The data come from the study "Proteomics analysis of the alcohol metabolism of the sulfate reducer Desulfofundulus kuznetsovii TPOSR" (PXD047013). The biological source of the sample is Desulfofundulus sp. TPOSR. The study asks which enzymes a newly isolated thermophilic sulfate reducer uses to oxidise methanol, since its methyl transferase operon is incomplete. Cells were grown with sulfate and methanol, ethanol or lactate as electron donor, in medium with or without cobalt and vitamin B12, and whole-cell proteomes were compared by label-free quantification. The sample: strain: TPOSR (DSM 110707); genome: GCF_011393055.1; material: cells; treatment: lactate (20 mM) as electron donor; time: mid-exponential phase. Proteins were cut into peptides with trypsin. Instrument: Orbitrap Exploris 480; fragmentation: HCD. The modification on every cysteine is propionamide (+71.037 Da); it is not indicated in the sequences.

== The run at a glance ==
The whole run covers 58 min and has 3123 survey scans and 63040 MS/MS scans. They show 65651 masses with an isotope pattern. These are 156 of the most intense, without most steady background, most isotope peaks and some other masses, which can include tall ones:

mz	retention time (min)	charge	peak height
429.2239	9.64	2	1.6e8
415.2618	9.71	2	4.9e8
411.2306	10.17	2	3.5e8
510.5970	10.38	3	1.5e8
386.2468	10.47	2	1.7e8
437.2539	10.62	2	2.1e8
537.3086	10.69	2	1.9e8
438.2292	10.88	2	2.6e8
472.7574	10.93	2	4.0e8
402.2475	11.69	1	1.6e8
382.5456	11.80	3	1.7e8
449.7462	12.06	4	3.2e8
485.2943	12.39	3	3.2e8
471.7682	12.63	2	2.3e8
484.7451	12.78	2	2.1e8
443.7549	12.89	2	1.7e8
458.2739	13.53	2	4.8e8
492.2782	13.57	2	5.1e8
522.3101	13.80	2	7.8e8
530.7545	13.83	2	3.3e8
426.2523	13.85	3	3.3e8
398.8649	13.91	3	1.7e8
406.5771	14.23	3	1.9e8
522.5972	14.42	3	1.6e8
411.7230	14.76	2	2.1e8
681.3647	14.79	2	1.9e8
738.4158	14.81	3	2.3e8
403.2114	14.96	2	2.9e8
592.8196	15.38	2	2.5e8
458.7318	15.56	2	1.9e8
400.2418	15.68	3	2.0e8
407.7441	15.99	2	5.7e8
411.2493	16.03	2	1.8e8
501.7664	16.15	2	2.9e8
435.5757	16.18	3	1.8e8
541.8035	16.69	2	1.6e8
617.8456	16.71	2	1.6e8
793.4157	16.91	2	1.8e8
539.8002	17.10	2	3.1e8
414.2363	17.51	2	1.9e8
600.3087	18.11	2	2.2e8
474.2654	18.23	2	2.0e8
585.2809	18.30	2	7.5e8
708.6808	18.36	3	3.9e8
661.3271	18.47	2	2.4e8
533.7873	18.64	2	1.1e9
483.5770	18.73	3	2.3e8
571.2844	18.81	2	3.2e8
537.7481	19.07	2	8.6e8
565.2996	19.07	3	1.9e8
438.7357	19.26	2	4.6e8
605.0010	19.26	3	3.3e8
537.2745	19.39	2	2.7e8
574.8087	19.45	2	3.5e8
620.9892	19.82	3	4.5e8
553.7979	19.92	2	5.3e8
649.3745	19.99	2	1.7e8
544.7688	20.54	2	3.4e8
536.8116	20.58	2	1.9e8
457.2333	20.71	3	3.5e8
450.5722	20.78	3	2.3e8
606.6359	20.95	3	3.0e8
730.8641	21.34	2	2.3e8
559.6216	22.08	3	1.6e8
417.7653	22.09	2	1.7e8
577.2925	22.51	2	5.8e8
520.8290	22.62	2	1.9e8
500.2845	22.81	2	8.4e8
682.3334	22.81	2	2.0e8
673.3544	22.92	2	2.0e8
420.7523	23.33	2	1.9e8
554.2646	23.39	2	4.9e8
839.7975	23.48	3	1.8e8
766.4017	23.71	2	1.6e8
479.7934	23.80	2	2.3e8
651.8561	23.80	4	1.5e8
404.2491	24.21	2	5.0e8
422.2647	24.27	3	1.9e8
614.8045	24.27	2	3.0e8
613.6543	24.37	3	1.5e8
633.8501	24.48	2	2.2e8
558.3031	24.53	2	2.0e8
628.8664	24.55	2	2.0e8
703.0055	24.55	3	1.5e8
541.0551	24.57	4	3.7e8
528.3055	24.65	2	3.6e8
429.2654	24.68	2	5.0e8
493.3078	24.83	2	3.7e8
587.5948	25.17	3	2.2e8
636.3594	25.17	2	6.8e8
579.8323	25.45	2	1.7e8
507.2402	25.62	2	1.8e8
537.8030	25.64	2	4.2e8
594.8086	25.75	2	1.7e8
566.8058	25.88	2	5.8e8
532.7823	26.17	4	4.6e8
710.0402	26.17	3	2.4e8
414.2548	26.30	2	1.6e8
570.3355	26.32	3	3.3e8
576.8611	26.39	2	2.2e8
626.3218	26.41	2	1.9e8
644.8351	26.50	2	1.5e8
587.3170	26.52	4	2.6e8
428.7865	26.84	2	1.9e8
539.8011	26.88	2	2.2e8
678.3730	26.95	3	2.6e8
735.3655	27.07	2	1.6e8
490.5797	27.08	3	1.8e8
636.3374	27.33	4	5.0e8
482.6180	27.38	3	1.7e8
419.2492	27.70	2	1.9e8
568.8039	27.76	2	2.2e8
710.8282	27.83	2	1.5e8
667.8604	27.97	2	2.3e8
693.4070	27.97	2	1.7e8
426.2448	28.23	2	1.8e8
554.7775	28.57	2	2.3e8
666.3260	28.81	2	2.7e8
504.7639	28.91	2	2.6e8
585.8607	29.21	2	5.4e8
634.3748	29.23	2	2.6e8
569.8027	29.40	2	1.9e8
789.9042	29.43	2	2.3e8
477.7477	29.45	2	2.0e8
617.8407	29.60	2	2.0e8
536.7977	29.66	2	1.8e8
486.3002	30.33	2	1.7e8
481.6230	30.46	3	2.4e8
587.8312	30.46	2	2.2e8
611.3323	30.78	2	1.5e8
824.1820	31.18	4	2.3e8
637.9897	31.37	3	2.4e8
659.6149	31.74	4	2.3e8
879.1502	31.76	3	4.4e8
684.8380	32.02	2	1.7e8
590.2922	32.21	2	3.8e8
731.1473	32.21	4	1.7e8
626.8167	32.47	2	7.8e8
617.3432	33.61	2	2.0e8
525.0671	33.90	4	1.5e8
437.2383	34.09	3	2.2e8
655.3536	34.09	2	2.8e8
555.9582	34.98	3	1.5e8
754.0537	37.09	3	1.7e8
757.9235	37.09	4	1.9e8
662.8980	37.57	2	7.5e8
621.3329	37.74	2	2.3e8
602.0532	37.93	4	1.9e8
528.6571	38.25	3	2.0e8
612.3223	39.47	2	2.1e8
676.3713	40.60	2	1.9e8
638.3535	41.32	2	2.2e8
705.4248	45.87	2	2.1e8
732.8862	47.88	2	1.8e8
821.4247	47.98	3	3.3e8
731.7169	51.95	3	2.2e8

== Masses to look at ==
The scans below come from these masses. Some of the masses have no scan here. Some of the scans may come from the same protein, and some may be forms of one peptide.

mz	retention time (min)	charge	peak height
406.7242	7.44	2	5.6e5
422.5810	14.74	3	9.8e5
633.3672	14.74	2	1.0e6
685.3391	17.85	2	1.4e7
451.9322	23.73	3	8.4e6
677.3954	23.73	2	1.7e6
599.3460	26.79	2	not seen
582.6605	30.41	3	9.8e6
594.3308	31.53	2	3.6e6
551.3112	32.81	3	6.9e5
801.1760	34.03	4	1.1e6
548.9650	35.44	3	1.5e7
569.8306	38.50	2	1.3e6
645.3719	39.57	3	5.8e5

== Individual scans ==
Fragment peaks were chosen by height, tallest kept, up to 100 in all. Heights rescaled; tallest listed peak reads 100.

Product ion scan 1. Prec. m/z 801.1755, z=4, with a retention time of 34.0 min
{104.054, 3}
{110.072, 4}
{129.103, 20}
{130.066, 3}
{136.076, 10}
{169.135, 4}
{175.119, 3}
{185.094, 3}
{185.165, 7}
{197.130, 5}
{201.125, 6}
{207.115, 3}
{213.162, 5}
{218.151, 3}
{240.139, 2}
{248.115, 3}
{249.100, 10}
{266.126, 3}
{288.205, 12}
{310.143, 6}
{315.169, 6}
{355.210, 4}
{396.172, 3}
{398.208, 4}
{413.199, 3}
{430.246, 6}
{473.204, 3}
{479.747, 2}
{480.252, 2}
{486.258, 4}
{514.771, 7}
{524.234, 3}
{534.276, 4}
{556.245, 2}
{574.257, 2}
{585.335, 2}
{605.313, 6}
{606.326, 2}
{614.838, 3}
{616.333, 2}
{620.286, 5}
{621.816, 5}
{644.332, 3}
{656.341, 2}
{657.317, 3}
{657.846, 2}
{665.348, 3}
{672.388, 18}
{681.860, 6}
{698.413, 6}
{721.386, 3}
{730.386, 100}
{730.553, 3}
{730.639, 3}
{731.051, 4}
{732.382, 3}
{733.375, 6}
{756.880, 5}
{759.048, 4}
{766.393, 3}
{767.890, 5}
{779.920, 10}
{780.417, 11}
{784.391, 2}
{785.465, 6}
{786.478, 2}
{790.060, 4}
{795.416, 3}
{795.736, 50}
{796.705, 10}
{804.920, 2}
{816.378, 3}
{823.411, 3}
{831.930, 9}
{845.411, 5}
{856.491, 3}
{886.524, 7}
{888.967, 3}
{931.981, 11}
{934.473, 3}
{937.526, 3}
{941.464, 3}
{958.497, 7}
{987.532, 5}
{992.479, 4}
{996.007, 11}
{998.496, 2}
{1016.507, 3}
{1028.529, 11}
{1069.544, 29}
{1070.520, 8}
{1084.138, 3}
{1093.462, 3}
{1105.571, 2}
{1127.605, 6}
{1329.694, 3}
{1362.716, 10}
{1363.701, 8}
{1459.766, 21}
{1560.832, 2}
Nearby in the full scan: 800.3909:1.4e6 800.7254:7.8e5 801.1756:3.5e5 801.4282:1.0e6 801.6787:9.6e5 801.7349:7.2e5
Fragment matches: 218.151 [y_2 +AK]; 355.210 [y_3 +H]; 672.388 [y_6 +GFI]; 785.465 [y_7 +I]; 886.524 [y_8 +T]; 1362.716 [y_12]; 681.860 [y_12++]; 1459.766 [y_13 +P]; 730.386 [y_13++]; 779.920 [y_14++ +V]; 987.532 [y_18++]; 213.162 [b_2 +VL]; 585.335 [b_5 +KED]; 698.413 [b_6 +I]; 856.491 [b_8 +GT]; 1028.529 [b_10 +GD]; 514.771 [b_10++]; 1127.605 [b_11 +V]; 614.838 [b_12++ +T]; 1329.694 [b_13 +T]; 665.348 [b_13++]; 129.103 [y_1-H2O]; 201.125 [y_2-NH3]; 721.386 [y_13-H2O++]; 606.326 [b_12-NH3++]; 656.341 [b_13-H2O++]; 756.880 [b_15-H2O++]; 185.165 [a_2]; 169.135 [int(VP-CO)]; 197.130 [int(VP)]; 310.143 [int(PPD)]; 315.169 [int(NSI)]; 473.204 [int(PPDY)]; 486.258 [int(LKED)]; 574.257 [int(PPDYT)]; 110.072 [H immonium]; 136.076 [Y immonium]; 780.417 [y_14++ 13C]
ID: VLKEDIGTGDVTTNSIVPPDYTTIGFIHAK
ID confidence: almost certain
Protein: Probable nicotinate-nucleotide pyrophosphorylase [carboxylating] (SAMN02745219_01076, A0A1M6E041, Desulfofundulus thermosubterraneus)

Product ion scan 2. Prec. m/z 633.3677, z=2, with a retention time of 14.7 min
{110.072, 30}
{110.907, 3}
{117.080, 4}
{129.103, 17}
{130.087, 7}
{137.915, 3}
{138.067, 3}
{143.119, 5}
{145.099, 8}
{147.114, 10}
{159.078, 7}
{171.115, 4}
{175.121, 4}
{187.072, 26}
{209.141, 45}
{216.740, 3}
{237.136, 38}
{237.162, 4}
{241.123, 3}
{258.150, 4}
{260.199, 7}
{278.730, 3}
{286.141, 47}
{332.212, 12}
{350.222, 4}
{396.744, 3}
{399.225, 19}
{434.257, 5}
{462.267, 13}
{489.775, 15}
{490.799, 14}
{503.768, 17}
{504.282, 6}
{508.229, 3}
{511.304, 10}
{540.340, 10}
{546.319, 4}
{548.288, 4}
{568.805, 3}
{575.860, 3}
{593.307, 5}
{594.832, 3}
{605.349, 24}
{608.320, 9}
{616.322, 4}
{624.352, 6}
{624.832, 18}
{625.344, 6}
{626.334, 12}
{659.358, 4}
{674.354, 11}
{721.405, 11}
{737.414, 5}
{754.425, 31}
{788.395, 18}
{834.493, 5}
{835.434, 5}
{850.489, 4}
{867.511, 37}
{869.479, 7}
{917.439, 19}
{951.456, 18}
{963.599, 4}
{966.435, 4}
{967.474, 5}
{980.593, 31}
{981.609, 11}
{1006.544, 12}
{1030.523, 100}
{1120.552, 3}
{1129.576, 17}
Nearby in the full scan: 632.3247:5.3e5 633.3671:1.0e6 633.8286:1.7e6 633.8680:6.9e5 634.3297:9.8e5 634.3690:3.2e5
Fragment matches: 147.114 [y_1 +K]; 260.199 [y_2 +I]; 511.304 [y_4 +NH]; 626.334 [y_5 +D]; 754.425 [y_6 +K]; 867.511 [y_7 +I]; 434.257 [y_7++]; 980.593 [y_8 +L]; 490.799 [y_8++]; 540.340 [y_9++ +V]; 575.860 [y_10++ +A]; 187.072 [b_2 +DA]; 286.141 [b_3 +V]; 399.225 [b_4 +L]; 869.479 [b_8]; 1006.544 [b_9 +H]; 503.768 [b_9++]; 129.103 [y_1-H2O]; 130.087 [y_1-NH3]; 608.320 [y_5-H2O]; 850.489 [y_7-NH3]; 737.414 [b_7-H2O]; 159.078 [a_2]; 258.150 [a_3]; 624.352 [p-H2O++]; 143.119 [int(AV-CO)]; 171.115 [int(AV)]; 110.072 [H immonium]
ID: DAVLIKDNHIK
ID confidence: almost certain
Protein: Probable nicotinate-nucleotide pyrophosphorylase [carboxylating] (SAMN02745219_01076, A0A1M6E041, Desulfofundulus thermosubterraneus)

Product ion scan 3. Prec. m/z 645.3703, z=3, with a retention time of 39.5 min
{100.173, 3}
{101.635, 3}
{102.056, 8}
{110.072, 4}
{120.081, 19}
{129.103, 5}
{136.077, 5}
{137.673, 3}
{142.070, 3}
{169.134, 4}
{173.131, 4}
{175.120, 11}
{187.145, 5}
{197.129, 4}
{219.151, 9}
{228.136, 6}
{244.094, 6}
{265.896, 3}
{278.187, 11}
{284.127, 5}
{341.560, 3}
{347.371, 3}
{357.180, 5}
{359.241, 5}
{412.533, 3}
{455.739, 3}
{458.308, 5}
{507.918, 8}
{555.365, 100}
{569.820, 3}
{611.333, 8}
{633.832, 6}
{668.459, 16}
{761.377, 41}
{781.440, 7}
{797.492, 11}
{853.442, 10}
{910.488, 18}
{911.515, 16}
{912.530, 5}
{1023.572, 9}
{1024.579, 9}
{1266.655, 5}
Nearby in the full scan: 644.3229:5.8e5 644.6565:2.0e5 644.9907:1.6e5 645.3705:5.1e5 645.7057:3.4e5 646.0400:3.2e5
Fragment matches: 175.120 [y_1 +R]; 359.241 [y_3 +LA]; 458.308 [y_4 +V]; 555.365 [y_5 +P]; 278.187 [y_5++]; 668.459 [y_6 +L]; 797.492 [y_7 +E]; 611.333 [b_6]; 781.440 [b_8 +GL]; 910.488 [b_9 +E]; 455.739 [b_9++]; 1023.572 [b_10 +L]; 1266.655 [b_12 +NE]; 633.832 [b_12++]; 219.151 [a_2]; 169.134 [int(PV-CO)]; 197.129 [int(PV)]; 228.136 [int(LN)]; 244.094 [int(NE)]; 357.180 [int(ELN)]; 102.056 [E immonium]; 110.072 [H immonium]; 120.081 [F immonium]; 1024.579 [b_10 13C]
ID: FVAHGVGLELNELPVLAR
ID confidence: highly likely

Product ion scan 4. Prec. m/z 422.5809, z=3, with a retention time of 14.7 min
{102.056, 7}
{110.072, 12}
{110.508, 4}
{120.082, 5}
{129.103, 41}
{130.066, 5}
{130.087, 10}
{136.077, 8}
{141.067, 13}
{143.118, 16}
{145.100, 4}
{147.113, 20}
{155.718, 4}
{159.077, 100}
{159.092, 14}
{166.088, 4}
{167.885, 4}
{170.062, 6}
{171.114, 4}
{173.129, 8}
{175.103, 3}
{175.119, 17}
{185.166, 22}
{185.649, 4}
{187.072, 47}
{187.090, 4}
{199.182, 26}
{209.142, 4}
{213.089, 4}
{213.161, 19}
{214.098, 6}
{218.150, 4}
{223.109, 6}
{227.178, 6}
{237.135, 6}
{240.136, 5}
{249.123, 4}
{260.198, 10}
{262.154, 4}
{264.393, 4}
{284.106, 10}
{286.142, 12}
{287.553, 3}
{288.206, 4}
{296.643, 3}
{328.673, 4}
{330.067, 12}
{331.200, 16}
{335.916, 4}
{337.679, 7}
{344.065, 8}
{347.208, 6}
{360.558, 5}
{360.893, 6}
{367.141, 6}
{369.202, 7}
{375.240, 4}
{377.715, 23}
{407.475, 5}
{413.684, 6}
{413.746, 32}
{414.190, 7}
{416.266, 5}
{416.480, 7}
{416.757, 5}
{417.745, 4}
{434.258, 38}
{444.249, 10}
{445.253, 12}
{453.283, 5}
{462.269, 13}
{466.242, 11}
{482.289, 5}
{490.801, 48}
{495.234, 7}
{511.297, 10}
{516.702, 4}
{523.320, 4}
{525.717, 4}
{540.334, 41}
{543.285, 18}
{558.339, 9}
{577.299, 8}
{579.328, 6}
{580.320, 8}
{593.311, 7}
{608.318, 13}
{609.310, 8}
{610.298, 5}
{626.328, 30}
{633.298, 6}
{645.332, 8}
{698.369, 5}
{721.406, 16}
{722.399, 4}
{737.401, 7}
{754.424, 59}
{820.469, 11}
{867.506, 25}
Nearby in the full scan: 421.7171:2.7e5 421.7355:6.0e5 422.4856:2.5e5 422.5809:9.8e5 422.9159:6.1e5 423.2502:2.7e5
The same neutral mass as scan 2, in a different charge state and at about the same time. The peaks in common include that scan's y_2, y_4, y_5, y_6, y_7, y_7++, y_8++ and y_9++.
Fragment matches: 147.113 [y_1 +K]; 260.198 [y_2 +I]; 511.297 [y_4 +NH]; 626.328 [y_5 +D]; 754.424 [y_6 +K]; 377.715 [y_6++]; 867.506 [y_7 +I]; 434.258 [y_7++]; 490.801 [y_8++ +L]; 540.334 [y_9++ +V]; 360.558 [y_9+++]; 187.072 [b_2 +DA]; 286.142 [b_3 +V]; 129.103 [y_1-H2O]; 130.087 [y_1-NH3]; 608.318 [y_5-H2O]; 737.401 [y_6-NH3]; 369.202 [y_6-NH3++]; 482.289 [y_8-NH3++]; 159.077 [a_2]; 143.118 [int(AV-CO)]; 171.114 [int(AV)]; 185.166 [int(VL-CO)]; 199.182 [int(LI-CO)]; 213.161 [int(VL)]; 227.178 [int(LI)]; 367.141 [int(DNH)]; 495.234 [int(KDNH)]; 110.072 [H immonium]; 360.893 [y_9+++ 13C]
ID: DAVLIKDNHIK
ID confidence: almost certain
Protein: Probable nicotinate-nucleotide pyrophosphorylase [carboxylating] (SAMN02745219_01076, A0A1M6E041, Desulfofundulus thermosubterraneus)

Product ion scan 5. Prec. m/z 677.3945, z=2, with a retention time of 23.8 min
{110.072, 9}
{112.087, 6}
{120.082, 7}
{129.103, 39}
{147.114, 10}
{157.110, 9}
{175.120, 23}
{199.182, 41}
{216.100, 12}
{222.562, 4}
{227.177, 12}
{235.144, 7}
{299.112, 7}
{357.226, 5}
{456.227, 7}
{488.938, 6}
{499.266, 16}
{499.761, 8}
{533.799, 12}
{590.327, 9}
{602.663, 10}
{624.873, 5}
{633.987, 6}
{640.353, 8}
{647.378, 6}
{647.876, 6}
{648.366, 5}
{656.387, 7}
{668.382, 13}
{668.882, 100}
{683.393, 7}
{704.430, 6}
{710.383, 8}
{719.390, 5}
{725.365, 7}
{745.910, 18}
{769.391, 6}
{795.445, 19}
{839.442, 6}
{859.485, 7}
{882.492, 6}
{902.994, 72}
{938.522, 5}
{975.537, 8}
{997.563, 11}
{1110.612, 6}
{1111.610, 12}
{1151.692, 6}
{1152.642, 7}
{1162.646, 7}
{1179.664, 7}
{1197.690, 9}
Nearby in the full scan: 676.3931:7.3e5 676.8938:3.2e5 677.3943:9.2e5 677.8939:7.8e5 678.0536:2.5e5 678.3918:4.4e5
Fragment matches: 175.120 [y_1 +R]; 997.563 [y_8]; 1197.690 [y_10 +LS]; 357.226 [b_3 +RLS]; 704.430 [b_6 +PHI]; 938.522 [b_8 +SF]; 533.799 [b_9++ +Q]; 1179.664 [b_10 +I]; 590.327 [b_10++]; 157.110 [y_1-H2O]; 882.492 [y_7-H2O]; 1162.646 [b_10-NH3]; 668.382 [p-H2O++]; 668.882 [p-NH3++]; 110.072 [H immonium]; 112.087 [R-NH3 immonium]; 120.082 [F immonium]
ID: RLSPHISFQIR
ID confidence: almost certain
Protein: Probable nicotinate-nucleotide pyrophosphorylase [carboxylating] (SAMN02745219_01076, A0A1M6E041, Desulfofundulus thermosubterraneus)

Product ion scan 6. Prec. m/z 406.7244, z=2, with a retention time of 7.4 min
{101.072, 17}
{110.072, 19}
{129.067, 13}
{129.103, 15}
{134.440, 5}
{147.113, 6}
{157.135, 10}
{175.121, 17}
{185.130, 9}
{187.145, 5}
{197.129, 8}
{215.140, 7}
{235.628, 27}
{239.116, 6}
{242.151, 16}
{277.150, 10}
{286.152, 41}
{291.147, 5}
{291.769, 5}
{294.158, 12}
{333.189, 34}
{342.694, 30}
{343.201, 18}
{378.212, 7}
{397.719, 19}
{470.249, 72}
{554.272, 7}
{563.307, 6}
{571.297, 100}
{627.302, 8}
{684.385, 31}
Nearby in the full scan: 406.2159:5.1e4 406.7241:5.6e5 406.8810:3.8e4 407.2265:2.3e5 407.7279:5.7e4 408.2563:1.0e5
Fragment matches: 175.121 [y_1 +R]; 333.189 [y_3 +SA]; 470.249 [y_4 +H]; 235.628 [y_4++]; 571.297 [y_5 +T]; 286.152 [y_5++]; 684.385 [y_6 +L]; 342.694 [y_6++]; 378.212 [y_7++ +A]; 129.067 [b_2 +GA]; 242.151 [b_3 +L]; 343.201 [b_4 +T]; 554.272 [y_5-NH3]; 277.150 [y_5-H2O++]; 101.072 [a_2]; 397.719 [p-H2O++]; 157.135 [int(AL-CO)]; 185.130 [int(AL)]; 187.145 [int(LT-CO)]; 197.129 [int(LT-H2O)]; 215.140 [int(LT)]; 239.116 [int(TH)]; 110.072 [H immonium]
ID: GALTHSAR
ID confidence: almost certain
Protein: Probable nicotinate-nucleotide pyrophosphorylase [carboxylating] (SAMN02745219_01076, A0A1M6E041, Desulfofundulus thermosubterraneus)

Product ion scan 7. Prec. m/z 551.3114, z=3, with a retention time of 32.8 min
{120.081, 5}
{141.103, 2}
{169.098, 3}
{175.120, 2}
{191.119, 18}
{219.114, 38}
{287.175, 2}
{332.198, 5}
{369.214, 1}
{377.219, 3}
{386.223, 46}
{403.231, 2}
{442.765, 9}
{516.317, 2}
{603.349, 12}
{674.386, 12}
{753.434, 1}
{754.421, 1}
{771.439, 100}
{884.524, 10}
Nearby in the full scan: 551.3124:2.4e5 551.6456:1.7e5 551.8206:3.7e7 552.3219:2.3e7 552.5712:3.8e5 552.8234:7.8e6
Fragment matches: 332.198 [y_3 +GQK]; 403.231 [y_4 +A]; 603.349 [y_6 +LS]; 674.386 [y_7 +A]; 771.439 [y_8 +P]; 386.223 [y_8++]; 753.434 [b_7]; 377.219 [b_7++]; 141.103 [int(PA-CO)]; 169.098 [int(PA)]; 369.214 [int(PALS)]
ID: AVPRTDLQPALSAGQK
ID confidence: about even
Alternative assignments: AVPRTDLQAPLSAGQK (less likely)
Two adjacent residues could be the other way round.

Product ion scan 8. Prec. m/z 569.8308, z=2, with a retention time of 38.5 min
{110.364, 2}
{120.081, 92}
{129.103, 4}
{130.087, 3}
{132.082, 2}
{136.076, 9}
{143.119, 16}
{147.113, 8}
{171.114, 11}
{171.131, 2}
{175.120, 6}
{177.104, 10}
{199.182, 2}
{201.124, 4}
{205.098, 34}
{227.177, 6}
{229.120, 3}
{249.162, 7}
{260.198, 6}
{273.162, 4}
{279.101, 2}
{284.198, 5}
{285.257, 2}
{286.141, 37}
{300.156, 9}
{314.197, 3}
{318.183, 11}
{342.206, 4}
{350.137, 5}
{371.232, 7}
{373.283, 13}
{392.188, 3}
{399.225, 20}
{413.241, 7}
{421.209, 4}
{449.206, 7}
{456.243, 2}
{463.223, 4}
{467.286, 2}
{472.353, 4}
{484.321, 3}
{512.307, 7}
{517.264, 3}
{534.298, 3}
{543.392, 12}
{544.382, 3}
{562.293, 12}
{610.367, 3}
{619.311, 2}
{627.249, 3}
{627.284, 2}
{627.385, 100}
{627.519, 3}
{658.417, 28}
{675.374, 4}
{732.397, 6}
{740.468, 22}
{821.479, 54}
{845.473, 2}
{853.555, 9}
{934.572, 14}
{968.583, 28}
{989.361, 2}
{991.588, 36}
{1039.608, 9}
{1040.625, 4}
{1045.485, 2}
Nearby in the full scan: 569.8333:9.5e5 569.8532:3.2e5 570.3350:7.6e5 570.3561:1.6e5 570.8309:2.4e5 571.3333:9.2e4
Fragment matches: 147.113 [y_1 +K]; 260.198 [y_2 +I]; 373.283 [y_3 +L]; 472.353 [y_4 +V]; 543.392 [y_5 +A]; 658.417 [y_6 +D]; 821.479 [y_7 +Y]; 934.572 [y_8 +L]; 991.588 [y_9 +G]; 205.098 [b_2 +FG]; 318.183 [b_3 +L]; 129.103 [y_1-H2O]; 130.087 [y_1-NH3]; 177.104 [a_2]; 143.119 [int(GL-CO)]; 171.114 [int(GL)]; 199.182 [int(LI-CO)]; 227.177 [int(LI)]; 279.101 [int(YD)]; 284.198 [int(AVL)]; 286.141 [int(DAV)]; 350.137 [int(YDA)]; 399.225 [int(DAVL)]; 449.206 [int(GLYD)]; 463.223 [int(LYDA)]; 120.081 [F immonium]; 136.076 [Y immonium]
ID: FGLYDAVLIK
ID confidence: almost certain
Protein: Probable nicotinate-nucleotide pyrophosphorylase [carboxylating] (SAMN02745219_01076, A0A1M6E041, Desulfofundulus thermosubterraneus)

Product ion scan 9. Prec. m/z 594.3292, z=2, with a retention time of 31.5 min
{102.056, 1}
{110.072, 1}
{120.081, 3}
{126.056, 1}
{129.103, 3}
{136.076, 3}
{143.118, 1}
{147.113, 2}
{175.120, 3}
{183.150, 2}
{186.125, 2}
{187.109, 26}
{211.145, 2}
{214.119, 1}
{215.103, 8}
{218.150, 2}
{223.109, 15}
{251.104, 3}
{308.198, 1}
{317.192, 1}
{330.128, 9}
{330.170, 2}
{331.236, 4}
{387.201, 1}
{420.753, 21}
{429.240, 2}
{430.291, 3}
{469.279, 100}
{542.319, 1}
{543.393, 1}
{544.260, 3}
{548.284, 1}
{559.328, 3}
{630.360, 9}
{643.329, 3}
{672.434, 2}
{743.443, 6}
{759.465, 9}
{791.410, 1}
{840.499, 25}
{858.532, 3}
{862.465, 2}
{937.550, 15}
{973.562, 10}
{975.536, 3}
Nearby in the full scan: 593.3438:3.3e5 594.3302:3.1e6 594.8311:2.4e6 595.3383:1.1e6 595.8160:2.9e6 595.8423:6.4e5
Fragment matches: 175.120 [y_1 +R]; 317.192 [y_3 +AA]; 559.328 [y_5 +EL]; 630.360 [y_6 +A]; 743.443 [y_7 +L]; 840.499 [y_8 +P]; 420.753 [y_8++]; 937.550 [y_9 +P]; 469.279 [y_9++]; 251.104 [b_2 +SY]; 223.109 [a_2]; 183.150 [int(PL-CO)]; 211.145 [int(PL)]; 308.198 [int(PPL)]; 102.056 [E immonium]; 136.076 [Y immonium]
ID: SYPPLAELAAR
ID confidence: almost certain
Protein: Xaa-Pro aminopeptidase (SAMN02745219_00185, A0A1M6ALP3, Desulfofundulus thermosubterraneus)

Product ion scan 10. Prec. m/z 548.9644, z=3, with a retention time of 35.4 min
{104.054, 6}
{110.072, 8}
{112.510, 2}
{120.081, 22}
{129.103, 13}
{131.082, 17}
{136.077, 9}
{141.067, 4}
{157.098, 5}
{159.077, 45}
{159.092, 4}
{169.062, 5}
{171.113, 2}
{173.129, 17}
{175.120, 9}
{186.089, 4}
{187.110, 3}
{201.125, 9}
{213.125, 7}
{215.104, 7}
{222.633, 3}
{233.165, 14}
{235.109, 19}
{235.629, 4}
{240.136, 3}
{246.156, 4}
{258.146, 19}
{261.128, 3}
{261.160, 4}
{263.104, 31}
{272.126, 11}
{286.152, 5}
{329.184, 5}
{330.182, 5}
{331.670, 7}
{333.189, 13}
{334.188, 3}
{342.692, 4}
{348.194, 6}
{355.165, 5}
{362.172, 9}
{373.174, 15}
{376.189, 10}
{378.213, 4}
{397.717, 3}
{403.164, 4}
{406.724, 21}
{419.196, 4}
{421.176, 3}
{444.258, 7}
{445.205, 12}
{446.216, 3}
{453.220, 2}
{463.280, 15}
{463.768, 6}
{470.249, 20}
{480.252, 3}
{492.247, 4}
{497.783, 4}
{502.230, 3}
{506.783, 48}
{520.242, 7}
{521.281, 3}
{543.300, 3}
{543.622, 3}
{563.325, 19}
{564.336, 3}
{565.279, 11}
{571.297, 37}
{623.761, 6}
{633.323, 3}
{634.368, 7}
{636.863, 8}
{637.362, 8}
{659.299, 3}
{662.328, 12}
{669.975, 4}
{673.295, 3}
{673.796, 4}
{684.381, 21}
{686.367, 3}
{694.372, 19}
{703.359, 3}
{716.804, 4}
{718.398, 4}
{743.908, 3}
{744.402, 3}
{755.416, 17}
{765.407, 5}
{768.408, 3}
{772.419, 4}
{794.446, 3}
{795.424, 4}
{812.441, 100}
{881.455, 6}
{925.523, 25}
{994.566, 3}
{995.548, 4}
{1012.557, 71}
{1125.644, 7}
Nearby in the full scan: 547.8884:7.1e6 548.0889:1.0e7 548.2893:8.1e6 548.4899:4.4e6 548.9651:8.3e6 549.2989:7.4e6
Compared with scan 6, the neutral mass is about 832.44 Da heavier. The peaks in common include that scan's y_3, y_4, y_4++, y_5, y_5++, y_6, y_6++ and y_7++.
Fragment matches: 175.120 [y_1 +R]; 246.156 [y_2 +A]; 333.189 [y_3 +S]; 470.249 [y_4 +H]; 235.629 [y_4++]; 571.297 [y_5 +T]; 286.152 [y_5++]; 684.381 [y_6 +L]; 342.692 [y_6++]; 755.416 [y_7 +A]; 378.213 [y_7++]; 812.441 [y_8 +G]; 406.724 [y_8++]; 925.523 [y_9 +L]; 1012.557 [y_10 +S]; 506.783 [y_10++]; 1125.644 [y_11 +I]; 563.325 [y_11++]; 636.863 [y_12++ +F]; 694.372 [y_13++ +D]; 743.908 [y_14++ +V]; 772.419 [y_15++ +G]; 159.077 [b_2 +TG]; 258.146 [b_3 +V]; 373.174 [b_4 +D]; 520.242 [b_5 +F]; 633.323 [b_6 +I]; 453.220 [y_4-NH3]; 397.717 [y_8-H2O++]; 497.783 [y_10-H2O++]; 141.067 [b_2-H2O]; 240.136 [b_3-H2O]; 355.165 [b_4-H2O]; 502.230 [b_5-H2O]; 131.082 [a_2]; 492.247 [a_5]; 129.103 [int(GV-CO)]; 157.098 [int(GV)]; 171.113 [int(LG)]; 173.129 [int(IS-CO)]; 187.110 [int(VD-CO)]; 201.125 [int(IS)]; 215.104 [int(VD)]; 233.165 [int(FI-CO)]; 235.109 [int(DF-CO)]; 261.160 [int(FI)]; 263.104 [int(DF)]; 272.126 [int(GVD)]; 329.184 [int(SLGA)]; 330.182 [int(FIS-H2O)]; 348.194 [int(FIS)]; 362.172 [int(VDF)]; 376.189 [int(DFI)]; 419.196 [int(GVDF)]; 110.072 [H immonium]; 120.081 [F immonium]; 637.362 [y_12++ 13C]
ID: TGVDFISLGALTHSAR
ID confidence: almost certain
Protein: Probable nicotinate-nucleotide pyrophosphorylase [carboxylating] (SAMN02745219_01076, A0A1M6E041, Desulfofundulus thermosubterraneus)

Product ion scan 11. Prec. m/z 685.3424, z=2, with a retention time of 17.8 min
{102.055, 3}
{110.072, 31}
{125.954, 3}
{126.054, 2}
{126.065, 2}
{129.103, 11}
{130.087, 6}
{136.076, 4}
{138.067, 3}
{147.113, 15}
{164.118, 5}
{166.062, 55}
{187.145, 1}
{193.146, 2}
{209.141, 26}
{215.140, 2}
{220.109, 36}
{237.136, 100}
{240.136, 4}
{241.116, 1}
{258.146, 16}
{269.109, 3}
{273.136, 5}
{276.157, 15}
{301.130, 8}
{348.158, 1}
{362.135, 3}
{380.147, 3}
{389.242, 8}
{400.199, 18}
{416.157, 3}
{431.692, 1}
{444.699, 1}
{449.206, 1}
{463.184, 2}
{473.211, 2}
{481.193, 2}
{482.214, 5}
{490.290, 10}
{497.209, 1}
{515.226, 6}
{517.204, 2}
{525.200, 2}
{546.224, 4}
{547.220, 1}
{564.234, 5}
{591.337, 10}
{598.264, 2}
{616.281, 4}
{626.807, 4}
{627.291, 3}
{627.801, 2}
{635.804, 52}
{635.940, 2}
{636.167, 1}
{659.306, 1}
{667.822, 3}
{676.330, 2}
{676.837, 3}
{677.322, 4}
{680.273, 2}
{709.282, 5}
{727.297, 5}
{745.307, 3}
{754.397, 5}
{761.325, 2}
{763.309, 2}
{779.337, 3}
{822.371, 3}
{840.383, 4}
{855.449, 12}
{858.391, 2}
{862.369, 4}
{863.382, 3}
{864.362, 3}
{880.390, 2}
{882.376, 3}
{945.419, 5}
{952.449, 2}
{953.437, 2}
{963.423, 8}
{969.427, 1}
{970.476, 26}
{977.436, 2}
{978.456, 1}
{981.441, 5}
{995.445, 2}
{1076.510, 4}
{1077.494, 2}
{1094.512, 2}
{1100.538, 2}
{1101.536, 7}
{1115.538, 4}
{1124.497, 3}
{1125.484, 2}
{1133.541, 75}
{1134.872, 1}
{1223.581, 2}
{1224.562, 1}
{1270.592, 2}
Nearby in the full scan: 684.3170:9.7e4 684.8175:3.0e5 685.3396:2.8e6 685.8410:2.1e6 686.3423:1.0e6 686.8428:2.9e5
Fragment matches: -
ID: none found

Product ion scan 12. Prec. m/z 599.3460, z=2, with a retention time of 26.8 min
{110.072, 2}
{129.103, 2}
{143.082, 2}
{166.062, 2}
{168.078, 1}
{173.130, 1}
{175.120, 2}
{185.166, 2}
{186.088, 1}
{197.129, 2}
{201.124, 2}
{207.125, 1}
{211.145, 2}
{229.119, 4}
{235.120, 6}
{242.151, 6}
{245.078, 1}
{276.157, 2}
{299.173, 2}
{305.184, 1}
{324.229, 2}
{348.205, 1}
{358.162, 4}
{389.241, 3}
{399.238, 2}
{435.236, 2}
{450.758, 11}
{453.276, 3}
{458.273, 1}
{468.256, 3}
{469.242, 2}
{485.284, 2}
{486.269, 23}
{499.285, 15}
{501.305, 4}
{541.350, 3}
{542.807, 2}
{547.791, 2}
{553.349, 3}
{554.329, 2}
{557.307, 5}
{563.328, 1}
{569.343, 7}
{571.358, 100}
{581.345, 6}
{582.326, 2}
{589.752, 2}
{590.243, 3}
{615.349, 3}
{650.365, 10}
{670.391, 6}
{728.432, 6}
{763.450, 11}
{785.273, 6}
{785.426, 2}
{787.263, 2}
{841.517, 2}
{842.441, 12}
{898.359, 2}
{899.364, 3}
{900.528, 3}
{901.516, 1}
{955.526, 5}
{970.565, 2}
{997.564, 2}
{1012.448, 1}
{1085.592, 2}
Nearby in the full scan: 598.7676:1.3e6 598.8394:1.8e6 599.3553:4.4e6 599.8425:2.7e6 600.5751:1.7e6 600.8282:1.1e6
Against scan 5, the neutral mass is about 156.10 Da lighter. The peaks in common include that scan's y_1 and y_8. Moved by the same mass: that scan's b_3 to 201.124 (b_2 here).
Fragment matches: 175.120 [y_1 +R]; 563.328 [y_4 +FQI]; 650.365 [y_5 +S]; 763.450 [y_6 +I]; 450.758 [y_7++ +H]; 997.564 [y_8 +P]; 499.285 [y_8++]; 201.124 [b_2 +LS]; 435.236 [b_4 +PH]; 399.238 [y_3-NH3]; 173.130 [a_2]; 110.072 [H immonium]
ID: LSPHISFQIR
ID confidence: almost certain
Protein: Probable nicotinate-nucleotide pyrophosphorylase [carboxylating] (SAMN02745219_01076, A0A1M6E041, Desulfofundulus thermosubterraneus)

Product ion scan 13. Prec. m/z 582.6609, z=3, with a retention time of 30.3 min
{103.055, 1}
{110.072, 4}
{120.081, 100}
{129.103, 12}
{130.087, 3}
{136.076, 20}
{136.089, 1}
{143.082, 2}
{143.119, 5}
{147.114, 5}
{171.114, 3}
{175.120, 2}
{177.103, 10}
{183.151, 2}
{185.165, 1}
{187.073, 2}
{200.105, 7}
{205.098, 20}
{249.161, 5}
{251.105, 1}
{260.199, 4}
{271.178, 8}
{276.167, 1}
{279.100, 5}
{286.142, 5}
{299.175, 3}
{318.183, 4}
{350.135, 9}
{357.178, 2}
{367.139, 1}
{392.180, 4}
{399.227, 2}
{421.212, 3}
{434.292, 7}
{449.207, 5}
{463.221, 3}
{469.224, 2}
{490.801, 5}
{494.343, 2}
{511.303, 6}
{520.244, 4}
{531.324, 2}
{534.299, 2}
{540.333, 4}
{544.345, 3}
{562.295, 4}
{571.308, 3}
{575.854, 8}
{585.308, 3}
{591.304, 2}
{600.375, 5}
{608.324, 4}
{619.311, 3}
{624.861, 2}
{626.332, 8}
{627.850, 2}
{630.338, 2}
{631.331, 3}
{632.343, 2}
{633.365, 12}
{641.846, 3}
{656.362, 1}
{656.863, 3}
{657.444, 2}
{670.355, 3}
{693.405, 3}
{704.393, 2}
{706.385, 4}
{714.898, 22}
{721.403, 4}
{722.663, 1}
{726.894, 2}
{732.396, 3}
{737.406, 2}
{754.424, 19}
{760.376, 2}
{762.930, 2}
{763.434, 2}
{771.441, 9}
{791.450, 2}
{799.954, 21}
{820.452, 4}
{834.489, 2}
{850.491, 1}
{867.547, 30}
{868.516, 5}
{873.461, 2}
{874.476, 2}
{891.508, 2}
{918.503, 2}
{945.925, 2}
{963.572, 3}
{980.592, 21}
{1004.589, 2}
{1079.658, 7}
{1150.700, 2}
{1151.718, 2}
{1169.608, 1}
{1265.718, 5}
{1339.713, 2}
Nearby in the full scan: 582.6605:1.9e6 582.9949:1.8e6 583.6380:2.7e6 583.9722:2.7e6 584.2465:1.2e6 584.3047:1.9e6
Against scan 4, the neutral mass is about 480.24 Da heavier. The peaks in common include that scan's y_1, y_2, y_4, y_5, y_6, y_8++ and y_9++.
Fragment matches: 147.114 [y_1 +K]; 260.199 [y_2 +I]; 511.303 [y_4 +NH]; 626.332 [y_5 +D]; 754.424 [y_6 +K]; 980.592 [y_8 +LI]; 490.801 [y_8++]; 1079.658 [y_9 +V]; 540.333 [y_9++]; 1150.700 [y_10 +A]; 575.854 [y_10++]; 1265.718 [y_11 +D]; 633.365 [y_11++]; 714.898 [y_12++ +Y]; 771.441 [y_13++ +L]; 799.954 [y_14++ +G]; 205.098 [b_2 +FG]; 318.183 [b_3 +L]; 129.103 [y_1-H2O]; 130.087 [y_1-NH3]; 608.324 [y_5-H2O]; 737.406 [y_6-NH3]; 850.491 [y_7-NH3]; 963.572 [y_8-NH3]; 531.324 [y_9-H2O++]; 624.861 [y_11-NH3++]; 706.385 [y_12-NH3++]; 762.930 [y_13-NH3++]; 177.103 [a_2]; 143.119 [int(GL-CO)]; 171.114 [int(GL)]; 187.073 [int(DA)]; 251.105 [int(YD-CO)]; 279.100 [int(YD)]; 286.142 [int(DAV)]; 350.135 [int(YDA)]; 367.139 [int(DNH)]; 392.180 [int(LYD)]; 399.227 [int(DAVL)]; 449.207 [int(GLYD)]; 463.221 [int(LYDA)]; 110.072 [H immonium]; 120.081 [F immonium]; 136.076 [Y immonium]; 763.434 [y_13-NH3++ 13C]
ID: FGLYDAVLIKDNHIK
ID confidence: almost certain
Protein: Probable nicotinate-nucleotide pyrophosphorylase [carboxylating] (SAMN02745219_01076, A0A1M6E041, Desulfofundulus thermosubterraneus)

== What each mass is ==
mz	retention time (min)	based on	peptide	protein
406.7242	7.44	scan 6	GALTHSAR	Probable nicotinate-nucleotide pyrophosphorylase [carboxylating] (A0A1M6E041)
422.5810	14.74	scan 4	DAVLIKDNHIK	Probable nicotinate-nucleotide pyrophosphorylase [carboxylating] (A0A1M6E041)
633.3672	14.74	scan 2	DAVLIKDNHIK	Probable nicotinate-nucleotide pyrophosphorylase [carboxylating] (A0A1M6E041)
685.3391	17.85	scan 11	not assigned	-
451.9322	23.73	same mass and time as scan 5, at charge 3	RLSPHISFQIR	Probable nicotinate-nucleotide pyrophosphorylase [carboxylating] (A0A1M6E041)
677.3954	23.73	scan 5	RLSPHISFQIR	Probable nicotinate-nucleotide pyrophosphorylase [carboxylating] (A0A1M6E041)
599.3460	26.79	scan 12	LSPHISFQIR	Probable nicotinate-nucleotide pyrophosphorylase [carboxylating] (A0A1M6E041)
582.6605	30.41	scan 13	FGLYDAVLIKDNHIK	Probable nicotinate-nucleotide pyrophosphorylase [carboxylating] (A0A1M6E041)
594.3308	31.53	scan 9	SYPPLAELAAR	Xaa-Pro aminopeptidase (A0A1M6ALP3)
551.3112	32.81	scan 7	AVPRTDLQPALSAGQK (only a guess)	-
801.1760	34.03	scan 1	VLKEDIGTGDVTTNSIVPPDYTTIGFIHAK	Probable nicotinate-nucleotide pyrophosphorylase [carboxylating] (A0A1M6E041)
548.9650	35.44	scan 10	TGVDFISLGALTHSAR	Probable nicotinate-nucleotide pyrophosphorylase [carboxylating] (A0A1M6E041)
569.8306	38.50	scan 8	FGLYDAVLIK	Probable nicotinate-nucleotide pyrophosphorylase [carboxylating] (A0A1M6E041)
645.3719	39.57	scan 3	FVAHGVGLELNELPVLAR	-

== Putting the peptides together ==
- Scans 1, 2, 4, 5, 6, 8, 10, 12 and 13: 8 peptides of Probable nicotinate-nucleotide pyrophosphorylase [carboxylating] (SAMN02745219_01076, A0A1M6E041, Desulfofundulus thermosubterraneus). These scans cover residues 13-42, 59-69, 155-169 and 252-267 of its 281 residues.